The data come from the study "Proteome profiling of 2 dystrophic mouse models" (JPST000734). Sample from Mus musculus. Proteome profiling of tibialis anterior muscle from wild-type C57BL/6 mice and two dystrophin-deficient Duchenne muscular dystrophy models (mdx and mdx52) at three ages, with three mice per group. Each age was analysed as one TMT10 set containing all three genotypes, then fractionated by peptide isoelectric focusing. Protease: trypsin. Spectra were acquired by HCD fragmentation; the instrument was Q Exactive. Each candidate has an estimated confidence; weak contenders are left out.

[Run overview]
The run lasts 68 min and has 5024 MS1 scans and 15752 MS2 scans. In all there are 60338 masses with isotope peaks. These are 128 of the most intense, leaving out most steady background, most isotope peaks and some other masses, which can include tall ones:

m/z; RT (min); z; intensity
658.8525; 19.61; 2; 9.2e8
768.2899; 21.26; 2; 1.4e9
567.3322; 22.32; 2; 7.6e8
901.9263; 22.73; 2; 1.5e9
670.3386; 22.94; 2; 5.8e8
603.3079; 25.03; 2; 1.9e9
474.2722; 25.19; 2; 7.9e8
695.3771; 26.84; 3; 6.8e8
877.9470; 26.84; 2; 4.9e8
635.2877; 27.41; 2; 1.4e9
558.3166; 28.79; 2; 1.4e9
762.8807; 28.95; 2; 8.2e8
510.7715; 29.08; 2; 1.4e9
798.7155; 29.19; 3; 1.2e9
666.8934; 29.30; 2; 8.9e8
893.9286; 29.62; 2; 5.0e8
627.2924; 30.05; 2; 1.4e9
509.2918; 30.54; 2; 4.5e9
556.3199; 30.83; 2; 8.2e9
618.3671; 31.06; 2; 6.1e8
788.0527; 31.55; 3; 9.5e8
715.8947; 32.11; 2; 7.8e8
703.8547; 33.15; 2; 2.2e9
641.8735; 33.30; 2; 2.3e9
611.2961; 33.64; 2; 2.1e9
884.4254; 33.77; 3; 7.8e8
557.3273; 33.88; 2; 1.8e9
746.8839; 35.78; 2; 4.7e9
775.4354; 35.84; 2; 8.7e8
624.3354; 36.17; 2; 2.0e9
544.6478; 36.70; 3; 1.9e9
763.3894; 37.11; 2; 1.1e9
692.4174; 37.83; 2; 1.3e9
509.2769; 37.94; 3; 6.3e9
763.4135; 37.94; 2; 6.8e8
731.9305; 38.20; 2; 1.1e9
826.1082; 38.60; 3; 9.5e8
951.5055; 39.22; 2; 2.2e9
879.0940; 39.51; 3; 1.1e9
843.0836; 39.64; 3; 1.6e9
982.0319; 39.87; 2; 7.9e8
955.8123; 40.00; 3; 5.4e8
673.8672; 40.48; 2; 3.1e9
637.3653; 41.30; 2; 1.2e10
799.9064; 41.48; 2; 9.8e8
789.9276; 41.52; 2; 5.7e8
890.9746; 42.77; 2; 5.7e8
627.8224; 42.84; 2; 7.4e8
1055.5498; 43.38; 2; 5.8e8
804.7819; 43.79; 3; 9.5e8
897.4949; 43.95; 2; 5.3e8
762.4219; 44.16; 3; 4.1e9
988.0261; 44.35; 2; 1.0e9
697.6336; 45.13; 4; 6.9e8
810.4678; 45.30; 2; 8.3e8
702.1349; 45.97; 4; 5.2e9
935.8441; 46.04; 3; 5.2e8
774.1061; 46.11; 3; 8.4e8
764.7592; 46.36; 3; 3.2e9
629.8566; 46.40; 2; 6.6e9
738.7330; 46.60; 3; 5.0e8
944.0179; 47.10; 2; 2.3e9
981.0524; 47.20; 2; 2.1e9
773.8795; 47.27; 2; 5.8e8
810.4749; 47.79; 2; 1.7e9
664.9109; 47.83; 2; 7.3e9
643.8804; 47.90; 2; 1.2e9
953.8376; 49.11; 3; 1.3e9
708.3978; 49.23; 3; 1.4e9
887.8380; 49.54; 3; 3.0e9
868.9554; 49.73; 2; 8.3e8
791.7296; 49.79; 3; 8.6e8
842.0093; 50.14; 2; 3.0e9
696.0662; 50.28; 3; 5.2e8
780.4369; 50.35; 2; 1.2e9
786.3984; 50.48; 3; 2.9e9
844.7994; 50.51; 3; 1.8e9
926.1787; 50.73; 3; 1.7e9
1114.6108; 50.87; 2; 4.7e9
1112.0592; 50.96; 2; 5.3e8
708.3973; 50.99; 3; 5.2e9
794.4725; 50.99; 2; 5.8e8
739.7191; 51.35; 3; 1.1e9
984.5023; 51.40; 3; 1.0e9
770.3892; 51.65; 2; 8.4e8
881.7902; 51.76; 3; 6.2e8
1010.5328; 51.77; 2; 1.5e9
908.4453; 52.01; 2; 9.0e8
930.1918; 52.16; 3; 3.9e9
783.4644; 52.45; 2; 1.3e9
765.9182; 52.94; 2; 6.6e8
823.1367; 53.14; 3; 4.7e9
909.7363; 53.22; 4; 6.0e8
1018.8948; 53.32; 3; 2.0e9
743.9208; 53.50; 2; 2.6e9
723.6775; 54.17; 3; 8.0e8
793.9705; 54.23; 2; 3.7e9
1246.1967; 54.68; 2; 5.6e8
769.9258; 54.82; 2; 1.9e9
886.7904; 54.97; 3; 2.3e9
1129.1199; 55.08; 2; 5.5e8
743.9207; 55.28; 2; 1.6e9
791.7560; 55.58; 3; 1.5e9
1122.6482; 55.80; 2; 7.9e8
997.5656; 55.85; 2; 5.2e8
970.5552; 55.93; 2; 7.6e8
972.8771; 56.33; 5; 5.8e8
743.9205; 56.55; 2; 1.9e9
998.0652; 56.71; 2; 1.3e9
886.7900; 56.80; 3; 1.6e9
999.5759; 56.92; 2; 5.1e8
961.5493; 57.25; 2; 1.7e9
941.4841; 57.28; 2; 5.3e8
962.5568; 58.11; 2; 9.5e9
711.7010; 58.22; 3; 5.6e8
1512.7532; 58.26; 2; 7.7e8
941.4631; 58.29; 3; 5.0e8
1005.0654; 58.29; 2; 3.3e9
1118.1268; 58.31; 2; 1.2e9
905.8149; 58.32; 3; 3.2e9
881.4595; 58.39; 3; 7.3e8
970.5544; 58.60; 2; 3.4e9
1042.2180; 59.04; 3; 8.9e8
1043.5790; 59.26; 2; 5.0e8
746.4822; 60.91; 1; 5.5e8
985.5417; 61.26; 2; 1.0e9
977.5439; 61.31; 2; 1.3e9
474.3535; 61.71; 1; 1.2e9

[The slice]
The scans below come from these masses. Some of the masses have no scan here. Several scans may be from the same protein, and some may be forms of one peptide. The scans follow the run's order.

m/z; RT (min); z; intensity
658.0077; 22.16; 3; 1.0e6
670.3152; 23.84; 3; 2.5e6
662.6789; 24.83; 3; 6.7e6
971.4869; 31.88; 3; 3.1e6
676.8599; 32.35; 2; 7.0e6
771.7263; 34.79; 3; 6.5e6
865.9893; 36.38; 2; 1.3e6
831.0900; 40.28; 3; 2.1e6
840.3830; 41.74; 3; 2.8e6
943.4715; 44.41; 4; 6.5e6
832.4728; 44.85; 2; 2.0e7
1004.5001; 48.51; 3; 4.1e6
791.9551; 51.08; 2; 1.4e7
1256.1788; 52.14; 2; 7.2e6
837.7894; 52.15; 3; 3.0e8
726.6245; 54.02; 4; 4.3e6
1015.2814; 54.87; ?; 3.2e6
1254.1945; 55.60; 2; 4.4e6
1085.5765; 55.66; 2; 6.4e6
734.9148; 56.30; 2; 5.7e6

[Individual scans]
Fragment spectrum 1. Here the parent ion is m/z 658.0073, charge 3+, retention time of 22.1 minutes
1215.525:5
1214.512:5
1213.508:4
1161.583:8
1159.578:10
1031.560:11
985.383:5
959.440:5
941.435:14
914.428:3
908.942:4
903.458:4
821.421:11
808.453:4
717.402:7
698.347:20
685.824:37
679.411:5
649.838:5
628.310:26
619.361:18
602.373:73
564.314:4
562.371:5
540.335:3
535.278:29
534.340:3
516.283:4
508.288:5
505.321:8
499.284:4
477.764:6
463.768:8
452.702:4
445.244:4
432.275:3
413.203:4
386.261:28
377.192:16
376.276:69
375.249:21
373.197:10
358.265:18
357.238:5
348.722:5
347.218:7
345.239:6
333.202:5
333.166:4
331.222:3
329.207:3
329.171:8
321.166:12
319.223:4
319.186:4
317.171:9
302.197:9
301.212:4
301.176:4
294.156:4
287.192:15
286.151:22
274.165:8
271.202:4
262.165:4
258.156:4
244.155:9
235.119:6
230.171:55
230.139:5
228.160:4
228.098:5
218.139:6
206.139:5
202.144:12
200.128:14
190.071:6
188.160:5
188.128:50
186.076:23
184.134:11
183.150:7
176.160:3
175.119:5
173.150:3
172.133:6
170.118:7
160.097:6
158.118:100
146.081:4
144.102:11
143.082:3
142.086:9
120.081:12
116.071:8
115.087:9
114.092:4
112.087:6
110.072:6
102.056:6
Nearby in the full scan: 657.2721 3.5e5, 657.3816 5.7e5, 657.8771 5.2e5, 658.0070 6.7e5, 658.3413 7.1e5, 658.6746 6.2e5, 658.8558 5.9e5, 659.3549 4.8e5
Fragment assignments: y1 +K[TMT6plex] = 376.276, y2 +E = 505.321, y3 +P = 602.373, y4 +D = 717.402, y6 +AD = 903.458, b1 +[TMT6plex]-G = 287.192, b2 +V = 386.261, b4 +PG = 540.335, b5++ +R = 348.722, b7++ +EE = 477.764, b8++ +D = 535.278, b10++ +AD = 628.310, b11++ +D = 685.824, y2-H2O++ = 244.155, b5-NH3 = 679.411, b6-NH3 = 808.453, a2 = 358.265, imm E = 102.056, imm R-NH3 = 112.087, intact tag = 230.171
Best match: [TMT6plex]-GVPGREEDADDPEK[TMT6plex], probability 99%
Protein: Ryanodine receptor 1 (Ryr1, E9PZQ0)

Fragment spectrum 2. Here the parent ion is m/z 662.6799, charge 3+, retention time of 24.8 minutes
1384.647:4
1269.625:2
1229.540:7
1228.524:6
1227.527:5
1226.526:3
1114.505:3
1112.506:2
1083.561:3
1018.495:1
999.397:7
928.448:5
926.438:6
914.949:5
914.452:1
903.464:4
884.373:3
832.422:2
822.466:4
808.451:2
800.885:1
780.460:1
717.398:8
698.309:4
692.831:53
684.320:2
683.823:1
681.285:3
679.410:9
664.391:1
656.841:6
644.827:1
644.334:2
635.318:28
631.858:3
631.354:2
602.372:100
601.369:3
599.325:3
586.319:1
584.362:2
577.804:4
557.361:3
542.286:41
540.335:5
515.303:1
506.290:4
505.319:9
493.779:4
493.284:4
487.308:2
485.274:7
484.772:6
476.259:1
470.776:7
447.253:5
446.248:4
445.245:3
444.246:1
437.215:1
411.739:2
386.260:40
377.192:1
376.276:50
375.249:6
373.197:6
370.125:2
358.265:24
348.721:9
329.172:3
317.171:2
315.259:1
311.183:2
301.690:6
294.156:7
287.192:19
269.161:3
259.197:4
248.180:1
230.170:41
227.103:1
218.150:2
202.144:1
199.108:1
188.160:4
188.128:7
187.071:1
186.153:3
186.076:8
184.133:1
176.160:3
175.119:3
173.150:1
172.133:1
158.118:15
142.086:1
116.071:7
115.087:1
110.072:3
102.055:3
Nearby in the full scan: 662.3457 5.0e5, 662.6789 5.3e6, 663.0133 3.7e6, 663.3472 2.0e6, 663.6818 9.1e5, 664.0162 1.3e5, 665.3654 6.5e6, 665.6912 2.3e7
Fragment assignments: y1 +K[TMT6plex] = 376.276, y2 +E = 505.319, y3 +P = 602.372, y3++ = 301.690, y4 +D = 717.398, y5 +D = 832.422, y6 +A = 903.464, y7 +D = 1018.495, y12++ = 800.885, b1 +[TMT6plex]-G = 287.192, b2 +V = 386.260, b4 +PG = 540.335, b5++ +R = 348.721, b7++ +EE[Methyl] = 484.772, b8 +D = 1083.561, b8++ = 542.286, b9++ +A = 577.804, b10 +D = 1269.625, b10++ = 635.318, b11 +D = 1384.647, b11++ = 692.831, y2-H2O = 487.308, y3-H2O = 584.362, b5-NH3 = 679.410, b6-NH3 = 808.451, b7-NH3++ = 476.259, b11-H2O++ = 683.823, b11-NH3++ = 684.320, a1 = 259.197, a2 = 358.265, int. DA = 187.071, int. PE-CO = 199.108, int. PE = 227.103, int. PGR = 311.183, int. PGREE[Methyl]D = 698.309, imm E = 102.055, intact tag = 230.170, b7++ M+1 = 485.274
Best match: [TMT6plex]-GVPGREE[Methyl]DADDPEK[TMT6plex], probability 50%; alternatively [TMT6plex]-GVPGRE[Methyl]EDADDPEK[TMT6plex], probability 40%
The peaks do not settle the modification site.
Protein: Ryanodine receptor 1 (Ryr1, E9PZQ0)

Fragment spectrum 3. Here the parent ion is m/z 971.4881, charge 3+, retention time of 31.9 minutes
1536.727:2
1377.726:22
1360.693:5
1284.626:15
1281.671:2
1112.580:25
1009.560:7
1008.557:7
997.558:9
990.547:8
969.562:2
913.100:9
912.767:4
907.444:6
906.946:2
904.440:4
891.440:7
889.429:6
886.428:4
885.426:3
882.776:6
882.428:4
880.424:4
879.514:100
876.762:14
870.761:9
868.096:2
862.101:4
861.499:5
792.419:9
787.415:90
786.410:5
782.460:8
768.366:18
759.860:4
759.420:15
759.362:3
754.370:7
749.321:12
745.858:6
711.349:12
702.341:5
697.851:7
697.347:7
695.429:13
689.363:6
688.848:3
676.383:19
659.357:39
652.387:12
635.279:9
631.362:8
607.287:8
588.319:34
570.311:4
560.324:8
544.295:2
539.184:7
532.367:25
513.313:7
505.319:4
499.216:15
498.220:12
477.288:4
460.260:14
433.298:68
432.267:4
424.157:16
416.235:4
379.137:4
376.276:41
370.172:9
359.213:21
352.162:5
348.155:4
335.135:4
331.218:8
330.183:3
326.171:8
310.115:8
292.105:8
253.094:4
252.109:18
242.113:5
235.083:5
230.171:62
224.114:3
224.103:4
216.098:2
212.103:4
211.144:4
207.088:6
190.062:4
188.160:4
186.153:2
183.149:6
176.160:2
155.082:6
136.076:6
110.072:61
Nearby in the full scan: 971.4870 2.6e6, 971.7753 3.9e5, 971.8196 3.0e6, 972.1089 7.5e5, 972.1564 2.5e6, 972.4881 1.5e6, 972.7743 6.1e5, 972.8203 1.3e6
Fragment assignments: y1 +K[TMT6plex] = 376.276, y2 +G = 433.298, y3 +V = 532.367, y4 +Y = 695.429, y5 +S = 782.460, y6 +P = 879.514, y7 +E = 1008.557, y11 = 1377.726, y11++ = 689.363, b1 +[TMT6plex]-E = 359.213, b2 +T = 460.260, b3 +Q = 588.319, b4 +A = 659.357, b5 +Q = 787.415, b7 +PL = 997.558, b8 +D = 1112.580, b10 +GD = 1284.626, b11++ +H = 711.349, b12++ +N = 768.366, y6-H2O = 861.499, y7-H2O = 990.547, y11-NH3 = 1360.693, b3-H2O = 570.311, b11-H2O++ = 702.341, b12-H2O++ = 759.362, b12-NH3++ = 759.860, a1 = 331.218, a2 = 432.267, a3 = 560.324, a4 = 631.362, a5 = 759.420, a7 = 969.562, int. PG = 155.082, int. PL-CO = 183.149, int. PL = 211.144, int. NP = 212.103, int. SQ = 216.098, int. PGS-H2O = 224.103, int. HN-CO = 224.114, int. PGS = 242.113, int. HN = 252.109, int. DH = 253.094, int. GDH = 310.115, int. PLD = 326.171, int. PSY = 348.155, int. PGSQ = 370.172, int. GDHN = 424.157, int. PLDGD = 498.220, int. PGSQE = 499.216, int. PLDGDH = 635.279, imm H = 110.072, imm Y = 136.076, intact tag = 230.171, y7 M+1 = 1009.560
Best match: [TMT6plex]-ETQAQPLDGDHNPGSQEPSYVGK[TMT6plex], probability 99%
Protein: Peroxisomal membrane protein PEX16 (Pex16, Q91XC9)

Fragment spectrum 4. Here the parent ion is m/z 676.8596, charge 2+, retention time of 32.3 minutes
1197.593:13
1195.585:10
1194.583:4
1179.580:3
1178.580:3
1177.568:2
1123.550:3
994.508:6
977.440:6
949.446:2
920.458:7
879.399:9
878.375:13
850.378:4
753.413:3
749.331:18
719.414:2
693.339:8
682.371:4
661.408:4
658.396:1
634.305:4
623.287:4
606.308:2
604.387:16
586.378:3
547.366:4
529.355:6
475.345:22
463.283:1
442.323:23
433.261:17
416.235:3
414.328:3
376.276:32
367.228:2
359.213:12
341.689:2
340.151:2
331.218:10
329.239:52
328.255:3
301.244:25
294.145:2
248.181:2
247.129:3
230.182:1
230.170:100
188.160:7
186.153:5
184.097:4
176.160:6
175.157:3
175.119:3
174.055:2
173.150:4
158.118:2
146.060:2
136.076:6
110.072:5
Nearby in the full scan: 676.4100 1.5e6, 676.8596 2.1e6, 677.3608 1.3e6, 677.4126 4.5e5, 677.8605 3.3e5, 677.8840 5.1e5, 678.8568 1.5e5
Fragment assignments: y1 +K[TMT6plex] = 376.276, y2 +V = 475.345, y3 +E = 604.387, y6 +EM[Oxidation]N = 994.508, b1 +[TMT6plex]-E = 359.213, b4 +EM[Oxidation]N = 749.331, b5 +E = 878.375, b6 +V = 977.440, y3-H2O = 586.378, a1 = 331.218, a5 = 850.378, a6 = 949.446, intact tag = 230.170
Best match: [TMT6plex]-EEM[Oxidation]NEVK[TMT6plex], probability 40%; alternatively something else, probability 60%
Protein: Chondroitin sulfate N-acetylgalactosaminyltransferase 1 (Csgalnact1, Q8BJQ9), if the peptide is right

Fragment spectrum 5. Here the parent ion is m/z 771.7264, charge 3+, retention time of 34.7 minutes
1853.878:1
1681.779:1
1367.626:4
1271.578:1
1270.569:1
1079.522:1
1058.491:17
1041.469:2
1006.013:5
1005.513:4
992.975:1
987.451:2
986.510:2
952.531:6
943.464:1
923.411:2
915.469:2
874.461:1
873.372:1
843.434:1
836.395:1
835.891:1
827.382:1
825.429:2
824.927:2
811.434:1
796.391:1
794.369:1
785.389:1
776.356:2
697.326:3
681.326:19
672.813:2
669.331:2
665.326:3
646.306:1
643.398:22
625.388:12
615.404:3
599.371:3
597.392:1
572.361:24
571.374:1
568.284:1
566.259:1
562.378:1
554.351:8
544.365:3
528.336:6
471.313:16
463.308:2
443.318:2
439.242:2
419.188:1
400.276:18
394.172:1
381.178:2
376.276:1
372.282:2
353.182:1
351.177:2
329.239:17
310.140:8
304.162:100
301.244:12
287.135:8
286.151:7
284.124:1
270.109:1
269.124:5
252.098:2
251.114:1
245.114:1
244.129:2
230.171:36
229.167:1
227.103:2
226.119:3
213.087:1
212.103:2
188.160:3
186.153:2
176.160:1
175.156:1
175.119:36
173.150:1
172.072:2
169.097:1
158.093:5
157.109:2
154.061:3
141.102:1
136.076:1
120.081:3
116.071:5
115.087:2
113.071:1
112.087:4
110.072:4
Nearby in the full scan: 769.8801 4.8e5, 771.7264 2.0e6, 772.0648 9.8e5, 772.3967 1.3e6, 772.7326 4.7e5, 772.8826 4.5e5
Fragment assignments: y1 +R = 175.119, y2 +E = 304.162, y3 +D = 419.188, y4 +F = 566.259, y5 +V = 665.326, y6 +E = 794.369, y7 +E = 923.411, y8 +R = 1079.522, y11++ +APN = 681.326, y14++ +PPD = 835.891, y18++ = 992.975, b1 +[TMT6plex]-V = 329.239, b2 +A = 400.276, b3 +A = 471.313, b4 +T = 572.361, b5 +A = 643.398, b8 +PPD = 952.531, b14++ = 824.927, b15++ +V = 874.461, b17++ +FD = 1005.513, y1-H2O = 157.109, y1-NH3 = 158.093, y2-H2O = 286.151, y2-NH3 = 287.135, y6-H2O = 776.356, y11-NH3++ = 672.813, y14-NH3++ = 827.382, b4-H2O = 554.351, b5-H2O = 625.388, a1 = 301.244, a2 = 372.282, a3 = 443.318, a4 = 544.365, a5 = 615.404, int. AP-CO = 141.102, int. AP = 169.097, int. PN = 212.103, int. PD = 213.087, int. AAT-H2O = 226.119, int. AAT = 244.129, int. PDA = 284.124, int. PPD = 310.140, int. APPD = 381.178, int. APNR = 439.242, imm R-NH3 = 112.087, imm F = 120.081, intact tag = 230.171, b14++ M+1 = 825.429, y14++ M+1 = 836.395, b17++ M+1 = 1006.013
Best match: [TMT6plex]-VAATAPPDAPNREEVFDER, probability 99%
Protein: Vinculin (Vcl, Q64727)

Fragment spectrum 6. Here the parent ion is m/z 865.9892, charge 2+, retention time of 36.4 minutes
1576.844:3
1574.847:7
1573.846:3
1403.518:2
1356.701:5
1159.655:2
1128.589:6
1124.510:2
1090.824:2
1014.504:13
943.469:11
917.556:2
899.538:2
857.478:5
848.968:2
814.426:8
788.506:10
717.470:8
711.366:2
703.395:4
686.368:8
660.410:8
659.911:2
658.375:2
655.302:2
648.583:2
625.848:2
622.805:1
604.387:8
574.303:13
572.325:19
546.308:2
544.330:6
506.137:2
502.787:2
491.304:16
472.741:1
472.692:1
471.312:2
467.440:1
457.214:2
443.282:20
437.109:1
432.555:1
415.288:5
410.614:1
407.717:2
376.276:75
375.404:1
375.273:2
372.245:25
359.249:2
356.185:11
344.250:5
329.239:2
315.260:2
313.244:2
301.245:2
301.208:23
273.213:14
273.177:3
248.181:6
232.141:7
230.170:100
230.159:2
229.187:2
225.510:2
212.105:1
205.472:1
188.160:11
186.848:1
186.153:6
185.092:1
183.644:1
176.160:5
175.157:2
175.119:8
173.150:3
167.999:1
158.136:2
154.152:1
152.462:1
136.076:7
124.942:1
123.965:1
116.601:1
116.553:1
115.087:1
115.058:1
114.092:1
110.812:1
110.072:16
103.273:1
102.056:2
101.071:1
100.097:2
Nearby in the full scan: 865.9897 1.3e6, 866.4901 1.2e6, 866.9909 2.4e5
Fragment assignments: y1 +K[TMT6plex] = 376.276, y2 +D = 491.304, y3 +I = 604.387, y4 +L = 717.470, y5 +A = 788.506, y6 +E = 917.556, y8 +NQ = 1159.655, b1 +[TMT6plex]-A = 301.208, b2 +A = 372.245, b3 +A = 443.282, b4 +E = 572.325, b5 +N = 686.368, b6 +Q = 814.426, b7 +E = 943.469, b8 +A = 1014.504, y1-NH3 = 359.249, y6-H2O = 899.538, a1 = 273.213, a2 = 344.250, a3 = 415.288, a4 = 544.330, a5 = 658.375, p-NH3++ = 857.478, imm Q = 101.071, imm E = 102.056, intact tag = 230.170
Best match: [TMT6plex]-AAAENQEALIDK[TMT6plex], probability 99%
Protein: Ankyrin repeat domain-containing protein 23 (Ankrd23, Q812A3)

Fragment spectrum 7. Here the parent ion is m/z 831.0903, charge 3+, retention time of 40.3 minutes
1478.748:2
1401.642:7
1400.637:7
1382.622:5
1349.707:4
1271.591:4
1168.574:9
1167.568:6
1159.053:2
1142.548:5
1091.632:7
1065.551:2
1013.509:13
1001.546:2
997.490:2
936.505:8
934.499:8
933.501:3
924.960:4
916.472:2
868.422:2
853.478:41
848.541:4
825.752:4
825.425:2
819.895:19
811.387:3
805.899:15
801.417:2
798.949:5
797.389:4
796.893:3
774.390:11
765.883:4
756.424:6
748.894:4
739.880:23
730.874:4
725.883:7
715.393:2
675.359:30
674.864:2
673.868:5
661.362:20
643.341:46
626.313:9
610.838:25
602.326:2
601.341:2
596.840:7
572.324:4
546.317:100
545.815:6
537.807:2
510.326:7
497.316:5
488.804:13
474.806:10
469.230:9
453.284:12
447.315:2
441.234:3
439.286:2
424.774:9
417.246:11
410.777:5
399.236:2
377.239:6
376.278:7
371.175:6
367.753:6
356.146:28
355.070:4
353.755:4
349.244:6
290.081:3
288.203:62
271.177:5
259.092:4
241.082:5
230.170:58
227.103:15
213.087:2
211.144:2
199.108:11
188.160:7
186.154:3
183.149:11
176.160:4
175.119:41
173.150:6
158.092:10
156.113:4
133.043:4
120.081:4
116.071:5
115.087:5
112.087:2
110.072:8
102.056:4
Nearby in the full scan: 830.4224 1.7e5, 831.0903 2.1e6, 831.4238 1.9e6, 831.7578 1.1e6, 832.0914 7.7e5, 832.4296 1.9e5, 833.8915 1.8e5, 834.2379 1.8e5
Fragment assignments: y1 +R = 175.119, y2 +I = 288.203, y3 +E = 417.246, y5 +PE = 643.341, y6 +L = 756.424, y7 +P = 853.478, y8 +C[Carbamidomethyl] = 1013.509, y9 +E = 1142.548, y10 +E = 1271.591, y11 +E = 1400.637, b1 +[TMT6plex]-F = 377.239, b2++ +K[TMT6plex] = 367.753, b3 +N = 848.541, b3++ = 424.774, b4++ +G = 453.284, b5++ +A = 488.804, b6 +D = 1091.632, b6++ = 546.317, b7++ +E = 610.838, b8 +E = 1349.707, b8++ = 675.359, b9 +E = 1478.748, b9++ = 739.880, b10++ +C[Carbamidomethyl] = 819.895, b11++ +P = 868.422, b12++ +L = 924.960, y1-NH3 = 158.092, y2-NH3 = 271.177, y3-H2O = 399.236, y5-NH3 = 626.313, y11-H2O = 1382.622, b6-NH3++ = 537.807, b7-NH3++ = 602.326, b9-H2O++ = 730.874, b10-NH3++ = 811.387, a1 = 349.244, int. PL-CO = 183.149, int. PE-CO = 199.108, int. PL = 211.144, int. PE = 227.103, int. EE-H2O = 241.082, int. EE = 259.092, int. EC[Carbamidomethyl] = 290.081, int. PEE = 356.146, int. C[Carbamidomethyl]PL = 371.175, int. LPEE = 469.230, imm E = 102.056, imm R-NH3 = 112.087, imm F = 120.081, imm C(cam) = 133.043, intact tag = 230.170, y11 M+1 = 1401.642
Best match: [TMT6plex]-FK[TMT6plex]NGADEEEC[Carbamidomethyl]PLPEEIR, probability 99%
Protein: Ryanodine receptor 1 (Ryr1, E9PZQ0)

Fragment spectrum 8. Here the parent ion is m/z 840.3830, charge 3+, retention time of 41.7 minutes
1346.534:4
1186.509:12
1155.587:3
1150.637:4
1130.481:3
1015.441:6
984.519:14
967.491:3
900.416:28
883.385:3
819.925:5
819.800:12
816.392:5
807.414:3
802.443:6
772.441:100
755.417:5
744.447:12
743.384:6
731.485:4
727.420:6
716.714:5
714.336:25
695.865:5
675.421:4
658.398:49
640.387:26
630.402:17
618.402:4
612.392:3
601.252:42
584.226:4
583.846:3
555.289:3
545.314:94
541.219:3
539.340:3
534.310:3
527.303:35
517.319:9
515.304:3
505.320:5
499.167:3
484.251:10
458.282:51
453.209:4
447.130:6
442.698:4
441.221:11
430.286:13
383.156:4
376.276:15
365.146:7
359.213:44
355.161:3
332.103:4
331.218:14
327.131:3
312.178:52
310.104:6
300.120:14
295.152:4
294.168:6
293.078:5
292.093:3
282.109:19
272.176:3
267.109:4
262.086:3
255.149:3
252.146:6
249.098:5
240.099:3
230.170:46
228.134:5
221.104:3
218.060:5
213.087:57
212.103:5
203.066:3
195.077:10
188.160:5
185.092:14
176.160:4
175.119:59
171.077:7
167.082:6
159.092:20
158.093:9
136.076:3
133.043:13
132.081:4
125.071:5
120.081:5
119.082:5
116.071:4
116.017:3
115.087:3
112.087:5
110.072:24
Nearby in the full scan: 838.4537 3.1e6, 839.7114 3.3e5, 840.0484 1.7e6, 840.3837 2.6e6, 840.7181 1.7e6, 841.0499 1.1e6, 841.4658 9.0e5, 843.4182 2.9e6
Fragment assignments: y1 +R = 175.119, y2 +H = 312.178, y3 +E = 441.221, y4 +C[Carbamidomethyl] = 601.252, y5 +I = 714.336, y6 +W = 900.416, y7 +D = 1015.441, y9 +GN = 1186.509, y10 +C[Carbamidomethyl] = 1346.534, b1 +[TMT6plex]-E = 359.213, b2 +V = 458.282, b3 +S = 545.314, b4 +I = 658.398, b5 +N = 772.441, b7 +PD = 984.519, y1-NH3 = 158.093, y2-H2O = 294.168, y2-NH3 = 295.152, y4-NH3 = 584.226, y6-NH3 = 883.385, b3-H2O = 527.303, b4-H2O = 640.387, b5-NH3 = 755.417, b7-NH3 = 967.491, a1 = 331.218, a2 = 430.286, a3 = 517.319, a4 = 630.402, a5 = 744.447, int. PD-CO = 185.092, int. DS = 203.066, int. NP = 212.103, int. PD = 213.087, int. C[Carbamidomethyl]G = 218.060, int. IN = 228.134, int. EH-H2O = 249.098, int. TC[Carbamidomethyl] = 262.086, int. EH = 267.109, int. PDS-H2O = 282.109, int. PDS = 300.120, int. NPD = 327.131, int. C[Carbamidomethyl]GN = 332.103, int. C[Carbamidomethyl]GND = 447.130, imm H = 110.072, imm R-NH3 = 112.087, imm C(cam) = 133.043, imm W = 159.092, intact tag = 230.170
Best match: [TMT6plex]-EVSINPDSTC[Carbamidomethyl]GNDWIC[Carbamidomethyl]EHR picked at isotope +1, probability 99%
Protein: Alpha-amylase 1 (Amy1, P00687)

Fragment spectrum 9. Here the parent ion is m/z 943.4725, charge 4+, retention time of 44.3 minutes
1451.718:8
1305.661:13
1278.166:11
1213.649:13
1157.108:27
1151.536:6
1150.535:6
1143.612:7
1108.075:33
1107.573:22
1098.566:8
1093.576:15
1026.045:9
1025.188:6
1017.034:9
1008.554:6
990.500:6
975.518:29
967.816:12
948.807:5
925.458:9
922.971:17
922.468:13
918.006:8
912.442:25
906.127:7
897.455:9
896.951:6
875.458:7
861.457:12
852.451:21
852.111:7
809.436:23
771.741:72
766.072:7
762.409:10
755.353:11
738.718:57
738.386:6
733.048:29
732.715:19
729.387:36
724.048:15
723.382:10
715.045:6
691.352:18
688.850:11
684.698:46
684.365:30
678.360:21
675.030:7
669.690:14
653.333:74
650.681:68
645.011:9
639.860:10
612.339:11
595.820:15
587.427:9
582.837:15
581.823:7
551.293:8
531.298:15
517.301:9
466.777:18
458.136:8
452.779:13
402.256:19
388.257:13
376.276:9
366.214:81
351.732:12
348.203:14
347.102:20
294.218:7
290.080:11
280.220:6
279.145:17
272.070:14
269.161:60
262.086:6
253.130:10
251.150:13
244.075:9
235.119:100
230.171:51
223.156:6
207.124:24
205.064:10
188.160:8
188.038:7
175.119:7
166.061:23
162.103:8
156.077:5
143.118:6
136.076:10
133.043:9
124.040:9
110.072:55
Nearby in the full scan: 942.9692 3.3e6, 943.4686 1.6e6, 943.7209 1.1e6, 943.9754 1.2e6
Fragment assignments: y2 +HL = 269.161, y3 +P = 366.214, y5 +AN = 551.293, y7 +GM[Oxidation] = 755.353, y9 +GI = 925.458, b1 +[TMT6plex]-K[TMT6plex] = 587.427, b1++ = 294.218, b3++ +SE = 402.256, b4++ +E = 466.777, b5++ +E = 531.298, b6++ +E = 595.820, b7 +D = 1305.661, b7++ = 653.333, b8++ +A = 688.850, b10++ +TK[TMT6plex] = 918.006, b10+++ = 612.339, b11++ +D = 975.518, b11+++ = 650.681, b12++ +T = 1026.045, b12+++ = 684.365, b13++ +Y = 1107.573, b13+++ = 738.718, b14++ +V = 1157.108, b14+++ = 771.741, b15++ +I = 1213.649, b15+++ = 809.436, b16++ +E = 1278.166, b16+++ = 852.451, b18+++ +C[Carbamidomethyl]E = 948.807, b19+++ +G = 967.816, y2-H2O = 251.150, y3-H2O = 348.203, y7-CH4SO = 691.352, y9-CH4SO = 861.457, y10-CH4SO = 990.500, y11-CH4SO = 1150.535, b12-H2O++ = 1017.034, b13-H2O++ = 1098.566, int. GM[Oxidation] = 205.064, int. PH-CO = 207.124, int. PH = 235.119, int. EC[Carbamidomethyl]-CO = 262.086, int. EC[Carbamidomethyl]-H2O = 272.070, int. EC[Carbamidomethyl] = 290.080, int. C[Carbamidomethyl]EG = 347.102, imm H = 110.072, imm C(cam) = 133.043, imm Y = 136.076, intact tag = 230.171, b12+++ M+1 = 684.698, b13++ M+1 = 1108.075, y11-CH4SO M+1 = 1151.536
Best match: [TMT6plex]-K[TMT6plex]SEEEEDATK[TMT6plex]DTYVIEC[Carbamidomethyl]EGIGM[Oxidation]ANPHL picked at isotope +2, probability 99%
Protein: RNA 3'-terminal phosphate cyclase (RtcA, Q9D7H3)

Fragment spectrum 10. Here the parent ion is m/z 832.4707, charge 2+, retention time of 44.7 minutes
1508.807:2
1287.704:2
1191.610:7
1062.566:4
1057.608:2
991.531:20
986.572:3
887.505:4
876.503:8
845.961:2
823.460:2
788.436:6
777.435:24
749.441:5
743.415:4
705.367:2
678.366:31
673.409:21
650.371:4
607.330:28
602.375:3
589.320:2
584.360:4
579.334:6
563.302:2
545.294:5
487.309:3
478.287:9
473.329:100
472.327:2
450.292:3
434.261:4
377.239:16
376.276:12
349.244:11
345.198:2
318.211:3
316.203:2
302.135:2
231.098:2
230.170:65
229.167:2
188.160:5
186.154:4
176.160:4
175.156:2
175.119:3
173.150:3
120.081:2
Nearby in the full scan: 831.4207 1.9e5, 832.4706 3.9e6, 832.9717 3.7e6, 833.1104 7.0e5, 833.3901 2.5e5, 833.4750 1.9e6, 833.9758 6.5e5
Fragment assignments: y1 +K[TMT6plex] = 376.276, y2 +P = 473.329, y3 +E = 602.375, y4 +A = 673.409, y5 +D = 788.436, y6 +V = 887.505, y7 +V = 986.572, y8 +A = 1057.608, y10 +TE = 1287.704, b1 +[TMT6plex]-F = 377.239, b2 +T = 478.287, b3 +E = 607.330, b4 +A = 678.366, b5 +V = 777.435, b6 +V = 876.503, b7 +D = 991.531, b8 +A = 1062.566, b9 +E = 1191.610, y3-H2O = 584.360, b3-H2O = 589.320, a1 = 349.244, a2 = 450.292, a3 = 579.334, a4 = 650.371, a5 = 749.441, p-H2O++ = 823.460, int. TE = 231.098, int. TEA = 302.135, imm F = 120.081, intact tag = 230.170
Best match: [TMT6plex]-FTEAVVDAEPK[TMT6plex], probability 99%
Protein: ABI family member 3 binding protein (Abi3bp, A0A338P6S8)

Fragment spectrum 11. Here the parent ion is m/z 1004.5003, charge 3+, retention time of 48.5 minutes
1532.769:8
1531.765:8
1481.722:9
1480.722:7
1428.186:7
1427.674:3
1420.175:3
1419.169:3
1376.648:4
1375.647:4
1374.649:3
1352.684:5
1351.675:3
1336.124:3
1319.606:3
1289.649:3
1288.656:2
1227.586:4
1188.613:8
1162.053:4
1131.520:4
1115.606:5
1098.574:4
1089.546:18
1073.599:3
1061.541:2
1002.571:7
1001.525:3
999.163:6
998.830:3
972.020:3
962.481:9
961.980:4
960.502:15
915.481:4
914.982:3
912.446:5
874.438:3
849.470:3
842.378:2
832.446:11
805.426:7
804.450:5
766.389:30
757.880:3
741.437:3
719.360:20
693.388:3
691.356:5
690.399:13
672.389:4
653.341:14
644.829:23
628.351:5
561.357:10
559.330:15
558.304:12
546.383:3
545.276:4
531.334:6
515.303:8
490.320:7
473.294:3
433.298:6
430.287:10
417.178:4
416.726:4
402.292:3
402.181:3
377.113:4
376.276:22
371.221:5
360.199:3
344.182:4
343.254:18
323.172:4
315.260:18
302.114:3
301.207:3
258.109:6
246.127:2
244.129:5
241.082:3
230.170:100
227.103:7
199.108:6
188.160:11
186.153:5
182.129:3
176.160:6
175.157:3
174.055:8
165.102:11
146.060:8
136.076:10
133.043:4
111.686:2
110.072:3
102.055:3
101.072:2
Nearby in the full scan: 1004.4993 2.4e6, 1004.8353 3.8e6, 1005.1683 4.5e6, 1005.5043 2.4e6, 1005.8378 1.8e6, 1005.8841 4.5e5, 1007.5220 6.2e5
Fragment assignments: y1 +K[TMT6plex] = 376.276, y2 +N = 490.320, y3 +A = 561.357, y4 +E = 690.399, y5 +D = 805.426, y8 +PGR = 1115.606, y8++ = 558.304, y9++ +W[Trp->Kynurenin] = 653.341, y11 +PE = 1531.765, y11++ = 766.389, y13++ +YE = 912.446, y14++ +V = 961.980, b1 +[TMT6plex]-L = 343.254, b2 +S = 430.287, b3 +E = 559.330, b4 +C[Carbamidomethyl] = 719.360, b5 +L = 832.446, b6 +Q = 960.502, b7 +E = 1089.546, b8 +V = 1188.613, b9 +Y = 1351.675, b10 +E = 1480.722, y2-NH3 = 473.294, y4-H2O = 672.389, y7-NH3 = 1001.525, y8-NH3 = 1098.574, y9-NH3 = 1288.656, y9-NH3++ = 644.829, y11-NH3++ = 757.880, a1 = 315.260, a2 = 402.292, a3 = 531.334, a5 = 804.450, p-NH3+++ = 998.830, int. EP-CO = 199.108, int. EP = 227.103, int. QE = 258.109, int. SEC[Carbamidomethyl] = 377.113, int. C[Carbamidomethyl]LQ = 402.181, int. PEW[Trp->Kynurenin] = 417.178, imm Q = 101.072, imm E = 102.055, imm C(cam) = 133.043, imm Y = 136.076, intact tag = 230.170, y14++ M+1 = 962.481, p-NH3+++ M+1 = 999.163, y9-NH3 M+1 = 1289.649, b9 M+1 = 1352.684, b10 M+1 = 1481.722, y11 M+1 = 1532.769
Best match: [TMT6plex]-LSEC[Carbamidomethyl]LQEVYEPEW[Trp->Kynurenin]PGRDEANK[TMT6plex], probability 90%
Protein: Myc box-dependent-interacting protein 1 (Bin1, O08539)

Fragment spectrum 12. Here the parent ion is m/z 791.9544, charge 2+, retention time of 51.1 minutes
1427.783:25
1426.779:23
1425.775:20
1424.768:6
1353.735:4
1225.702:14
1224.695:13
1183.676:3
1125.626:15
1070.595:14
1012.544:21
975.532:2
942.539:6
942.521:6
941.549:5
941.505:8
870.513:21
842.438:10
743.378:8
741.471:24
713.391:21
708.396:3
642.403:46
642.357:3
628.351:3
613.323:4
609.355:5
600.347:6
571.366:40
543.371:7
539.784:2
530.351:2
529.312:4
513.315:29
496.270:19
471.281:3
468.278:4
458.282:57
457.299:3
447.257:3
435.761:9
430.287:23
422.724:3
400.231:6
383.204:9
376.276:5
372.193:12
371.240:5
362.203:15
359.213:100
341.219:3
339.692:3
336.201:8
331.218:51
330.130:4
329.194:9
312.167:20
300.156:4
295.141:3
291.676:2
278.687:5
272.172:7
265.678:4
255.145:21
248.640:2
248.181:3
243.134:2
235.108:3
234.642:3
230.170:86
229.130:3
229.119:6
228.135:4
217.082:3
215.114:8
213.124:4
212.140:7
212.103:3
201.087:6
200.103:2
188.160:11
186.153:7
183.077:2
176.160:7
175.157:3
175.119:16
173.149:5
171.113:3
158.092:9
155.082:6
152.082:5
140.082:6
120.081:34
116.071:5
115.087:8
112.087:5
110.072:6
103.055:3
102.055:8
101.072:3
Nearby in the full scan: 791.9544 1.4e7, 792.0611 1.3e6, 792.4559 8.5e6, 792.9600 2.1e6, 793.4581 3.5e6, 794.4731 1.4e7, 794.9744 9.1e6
Fragment assignments: y1 +R = 175.119, y2 +P = 272.172, y3 +G = 329.194, y4 +A = 400.231, y5 +L = 513.315, y6 +E = 642.357, y7 +A = 713.391, y8 +E = 842.438, y9 +V = 941.505, y10 +A = 1012.544, y11 +L = 1125.626, y12 +V = 1224.695, b1 +[TMT6plex]-E = 359.213, b2 +V = 458.282, b3 +L = 571.366, b4 +A = 642.403, b5 +V = 741.471, b6 +E = 870.513, b7 +A = 941.549, b8 +E = 1070.595, b9 +L = 1183.676, y1-NH3 = 158.092, y2-NH3 = 255.145, y3-NH3 = 312.167, y4-NH3 = 383.204, a1 = 331.218, a2 = 430.287, a3 = 543.371, int. GP = 155.082, int. AV = 171.113, int. EA-H2O = 183.077, int. EA = 201.087, int. VE = 229.119, int. EL = 243.134, int. AVE = 300.156, int. EAE = 330.130, imm E = 102.055, imm R-NH3 = 112.087, intact tag = 230.170, y12 M+1 = 1225.702
Best match: [TMT6plex]-EVLAVEAELAGPR, probability 99%
Protein: Required for excision 1-B domain-containing protein (Rex1bd, Q9CYZ6)

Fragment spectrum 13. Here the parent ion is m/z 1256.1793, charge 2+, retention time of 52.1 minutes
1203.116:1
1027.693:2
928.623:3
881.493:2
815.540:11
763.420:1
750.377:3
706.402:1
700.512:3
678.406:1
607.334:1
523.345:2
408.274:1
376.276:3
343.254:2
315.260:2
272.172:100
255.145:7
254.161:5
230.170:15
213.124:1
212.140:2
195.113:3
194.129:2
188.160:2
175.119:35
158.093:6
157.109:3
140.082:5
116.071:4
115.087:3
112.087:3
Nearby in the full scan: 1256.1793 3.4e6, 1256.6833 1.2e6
Fragment assignments: y1 +R = 175.119, y2 +P = 272.172, y6 = 750.377, b1 +[TMT6plex]-L = 343.254, b2 +K[TMT6plex] = 700.512, b3 +D = 815.540, b4 +I = 928.623, b5 +V = 1027.693, b12++ = 881.493, y1-H2O = 157.109, y1-NH3 = 158.093, y2-H2O = 254.161, y2-NH3 = 255.145, a1 = 315.260, imm R-NH3 = 112.087, intact tag = 230.170
Best match: [TMT6plex]-LK[TMT6plex]DIVGSEAFQDYVTDPR, probability 90%
Protein: Ryanodine receptor 1 (Ryr1, E9PZQ0)

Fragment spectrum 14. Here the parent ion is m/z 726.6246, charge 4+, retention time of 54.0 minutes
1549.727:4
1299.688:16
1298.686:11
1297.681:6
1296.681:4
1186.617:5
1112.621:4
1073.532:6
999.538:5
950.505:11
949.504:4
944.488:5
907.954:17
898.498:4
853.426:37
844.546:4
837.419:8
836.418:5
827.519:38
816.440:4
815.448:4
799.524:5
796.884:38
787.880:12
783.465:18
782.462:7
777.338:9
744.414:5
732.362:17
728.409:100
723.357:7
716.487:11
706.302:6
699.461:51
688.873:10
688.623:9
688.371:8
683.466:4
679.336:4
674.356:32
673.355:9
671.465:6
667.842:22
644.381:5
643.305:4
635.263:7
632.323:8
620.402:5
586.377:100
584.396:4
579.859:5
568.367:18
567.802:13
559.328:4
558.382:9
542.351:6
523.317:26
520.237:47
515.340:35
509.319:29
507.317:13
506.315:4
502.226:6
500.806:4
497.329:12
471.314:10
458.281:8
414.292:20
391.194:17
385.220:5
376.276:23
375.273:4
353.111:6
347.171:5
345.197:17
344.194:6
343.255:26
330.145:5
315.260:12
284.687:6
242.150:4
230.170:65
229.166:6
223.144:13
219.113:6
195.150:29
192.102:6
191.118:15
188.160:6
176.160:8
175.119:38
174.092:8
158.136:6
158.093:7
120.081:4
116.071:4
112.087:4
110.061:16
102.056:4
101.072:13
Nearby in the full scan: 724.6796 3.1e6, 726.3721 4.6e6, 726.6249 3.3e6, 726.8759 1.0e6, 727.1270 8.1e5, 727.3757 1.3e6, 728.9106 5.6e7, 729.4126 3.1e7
Fragment assignments: y1 +R = 175.119, y3 +SE = 391.194, y4 +E = 520.237, y5 +D = 635.263, y6 +A = 706.302, y7 +A = 777.338, y8++ +K[TMT6plex] = 567.802, y9++ +E = 632.323, y10++ +A = 667.842, y11++ +E = 732.362, y12++ +E = 796.884, y13++ +L = 853.426, y1-NH3 = 158.093, y4-H2O = 502.226, y11-H2O++ = 723.357, y12-H2O++ = 787.880, imm Q = 101.072, imm E = 102.056, imm R-NH3 = 112.087, intact tag = 230.170
Best match: [TMT6plex]-EQLATALQNLEEAEK[TMT6plex]AADESER, probability 90%
Protein: Tropomyosin alpha-4 chain (Tpm4, Q6IRU2)

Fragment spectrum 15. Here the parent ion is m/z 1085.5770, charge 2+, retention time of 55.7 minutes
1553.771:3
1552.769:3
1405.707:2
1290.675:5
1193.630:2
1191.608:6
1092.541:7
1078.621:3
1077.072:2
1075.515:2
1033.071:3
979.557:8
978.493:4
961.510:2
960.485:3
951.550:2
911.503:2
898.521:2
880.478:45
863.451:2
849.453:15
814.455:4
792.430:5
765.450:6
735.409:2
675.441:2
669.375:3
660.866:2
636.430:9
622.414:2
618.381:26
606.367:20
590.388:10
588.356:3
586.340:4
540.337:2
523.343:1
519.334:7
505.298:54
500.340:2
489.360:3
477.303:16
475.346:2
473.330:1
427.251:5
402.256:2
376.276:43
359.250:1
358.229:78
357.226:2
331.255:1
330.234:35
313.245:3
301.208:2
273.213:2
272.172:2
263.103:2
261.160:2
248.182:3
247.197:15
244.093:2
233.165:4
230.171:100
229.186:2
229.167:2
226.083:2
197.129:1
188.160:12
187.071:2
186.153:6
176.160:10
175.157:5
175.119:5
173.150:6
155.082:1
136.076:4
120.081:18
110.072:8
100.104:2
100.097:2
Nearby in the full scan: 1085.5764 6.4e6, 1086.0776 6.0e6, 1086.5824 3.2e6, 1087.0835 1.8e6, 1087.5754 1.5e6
Fragment assignments: y1 +K[TMT6plex] = 376.276, y2 +E[Methyl] = 519.334, y3 +S = 606.367, y4 +E = 735.409, y5 +G = 792.430, y6 +G = 849.453, y7 +E = 978.493, y8 +N = 1092.541, y9 +V = 1191.608, y10 +V = 1290.675, y11 +D = 1405.707, y12 +F = 1552.769, b1 +[TMT6plex]-Q = 358.229, b2 +F = 505.298, b3 +I = 618.381, b4 +F = 765.450, b5 +D = 880.478, b7 +VV = 1078.621, y1-NH3 = 359.250, y3-H2O = 588.356, y7-H2O = 960.485, y8-NH3 = 1075.515, b5-NH3 = 863.451, a1 = 330.234, a2 = 477.303, a3 = 590.388, p-NH3++ = 1077.072, int. EG = 187.071, int. NE-H2O = 226.083, int. FI-CO = 233.165, int. NE = 244.093, int. FI = 261.160, int. FD = 263.103, imm F = 120.081, intact tag = 230.171, y12 M+1 = 1553.771
Best match: [TMT6plex]-QFIFDVVNEGGESE[Methyl]K[TMT6plex], probability 90%
Protein: Ryanodine receptor 1 (Ryr1, E9PZQ0)

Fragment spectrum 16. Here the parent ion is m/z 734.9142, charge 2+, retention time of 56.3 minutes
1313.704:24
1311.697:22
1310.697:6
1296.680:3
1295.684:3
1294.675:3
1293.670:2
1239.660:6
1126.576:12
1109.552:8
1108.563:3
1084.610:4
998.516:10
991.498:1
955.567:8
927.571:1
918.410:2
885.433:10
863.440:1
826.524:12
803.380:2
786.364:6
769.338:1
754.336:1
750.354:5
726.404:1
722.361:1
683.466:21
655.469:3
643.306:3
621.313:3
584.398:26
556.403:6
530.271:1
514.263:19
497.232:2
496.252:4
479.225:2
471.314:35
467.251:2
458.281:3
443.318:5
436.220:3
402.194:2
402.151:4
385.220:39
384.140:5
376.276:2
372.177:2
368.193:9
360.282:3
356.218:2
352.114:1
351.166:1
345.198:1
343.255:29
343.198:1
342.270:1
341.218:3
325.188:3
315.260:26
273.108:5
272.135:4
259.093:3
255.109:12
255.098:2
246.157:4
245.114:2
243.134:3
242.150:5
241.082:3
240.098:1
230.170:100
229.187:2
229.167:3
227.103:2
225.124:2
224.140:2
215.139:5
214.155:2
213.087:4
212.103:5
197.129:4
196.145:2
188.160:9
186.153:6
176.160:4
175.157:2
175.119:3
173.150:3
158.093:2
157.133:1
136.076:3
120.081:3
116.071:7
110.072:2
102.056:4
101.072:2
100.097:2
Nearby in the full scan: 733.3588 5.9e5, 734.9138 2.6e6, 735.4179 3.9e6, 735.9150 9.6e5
Fragment assignments: y1 +R = 175.119, y2 +D[Dehydrated] = 272.135, y3 +L = 385.220, y4 +E = 514.263, y5 +E = 643.306, y7 +LE = 885.433, y8 +L = 998.516, y9 +Q = 1126.576, b1 +[TMT6plex]-I = 343.255, b2 +Q = 471.314, b3 +L = 584.398, b5 +LE = 826.524, b6 +E = 955.567, b7 +E = 1084.610, y1-NH3 = 158.093, y2-NH3 = 255.109, y3-NH3 = 368.193, y4-H2O = 496.252, y4-NH3 = 497.232, y6-H2O = 754.336, y9-H2O = 1108.563, y9-NH3 = 1109.552, a1 = 315.260, a2 = 443.318, a3 = 556.403, a6 = 927.571, p-NH3++ = 726.404, int. QL-CO = 214.155, int. LE-CO = 215.139, int. LE-H2O = 225.124, int. EE-H2O = 241.082, int. QL = 242.150, int. LE = 243.134, int. EE = 259.093, int. LLE = 356.218, int. LEE = 372.177, imm Q = 101.072, imm E = 102.056, intact tag = 230.170
Best match: [TMT6plex]-IQLLEEELD[Dehydrated]R, probability 90%
Protein: Tropomyosin alpha-4 chain (Tpm4, Q6IRU2)

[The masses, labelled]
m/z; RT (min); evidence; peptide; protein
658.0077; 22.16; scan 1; [TMT6plex]-GVPGREEDADDPEK[TMT6plex]; Ryr1
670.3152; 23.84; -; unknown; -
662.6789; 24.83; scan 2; [TMT6plex]-GVPGREE[Methyl]DADDPEK[TMT6plex] (site uncertain); Ryr1
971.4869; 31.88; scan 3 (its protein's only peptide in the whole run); [TMT6plex]-ETQAQPLDGDHNPGSQEPSYVGK[TMT6plex]; Pex16 (rests on one peptide)
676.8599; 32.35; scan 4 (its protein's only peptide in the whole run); [TMT6plex]-EEM[Oxidation]NEVK[TMT6plex] (only a guess); Csgalnact1, if the peptide is right (rests on one peptide)
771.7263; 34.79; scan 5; [TMT6plex]-VAATAPPDAPNREEVFDER; Vcl
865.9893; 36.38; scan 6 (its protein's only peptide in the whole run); [TMT6plex]-AAAENQEALIDK[TMT6plex]; Ankrd23 (rests on one peptide)
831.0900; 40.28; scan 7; [TMT6plex]-FK[TMT6plex]NGADEEEC[Carbamidomethyl]PLPEEIR; Ryr1
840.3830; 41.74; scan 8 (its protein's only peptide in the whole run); [TMT6plex]-EVSINPDSTC[Carbamidomethyl]GNDWIC[Carbamidomethyl]EHR picked at isotope +1; Amy1 (rests on one peptide)
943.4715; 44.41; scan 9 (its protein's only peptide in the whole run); [TMT6plex]-K[TMT6plex]SEEEEDATK[TMT6plex]DTYVIEC[Carbamidomethyl]EGIGM[Oxidation]ANPHL picked at isotope +2; RtcA (rests on one peptide)
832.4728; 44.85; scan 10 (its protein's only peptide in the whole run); [TMT6plex]-FTEAVVDAEPK[TMT6plex]; Abi3bp (rests on one peptide)
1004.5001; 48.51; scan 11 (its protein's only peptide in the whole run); [TMT6plex]-LSEC[Carbamidomethyl]LQEVYEPEW[Trp->Kynurenin]PGRDEANK[TMT6plex]; Bin1 (rests on one peptide)
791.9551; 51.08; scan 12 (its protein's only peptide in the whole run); [TMT6plex]-EVLAVEAELAGPR; Rex1bd (rests on one peptide)
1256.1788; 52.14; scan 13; [TMT6plex]-LK[TMT6plex]DIVGSEAFQDYVTDPR; Ryr1
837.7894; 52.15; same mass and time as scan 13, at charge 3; [TMT6plex]-LK[TMT6plex]DIVGSEAFQDYVTDPR; Ryr1
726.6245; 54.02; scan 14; [TMT6plex]-EQLATALQNLEEAEK[TMT6plex]AADESER; Tpm4
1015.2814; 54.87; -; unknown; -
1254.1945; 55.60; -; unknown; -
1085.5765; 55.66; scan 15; [TMT6plex]-QFIFDVVNEGGESE[Methyl]K[TMT6plex]; Ryr1
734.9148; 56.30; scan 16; [TMT6plex]-IQLLEEELD[Dehydrated]R; Tpm4

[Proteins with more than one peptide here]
- Scans 1, 2, 7, 13 and 15: 4 peptides of Ryanodine receptor 1 (Ryr1, E9PZQ0). These scans cover residues 2013-2029, 3579-3592, 4071-4088 and 4219-4233 of its 5035 residues.
- Scans 14 and 16: 2 peptides of Tropomyosin alpha-4 chain (Tpm4, Q6IRU2). These scans cover residues 56-65 and 68-89 of its 248 residues.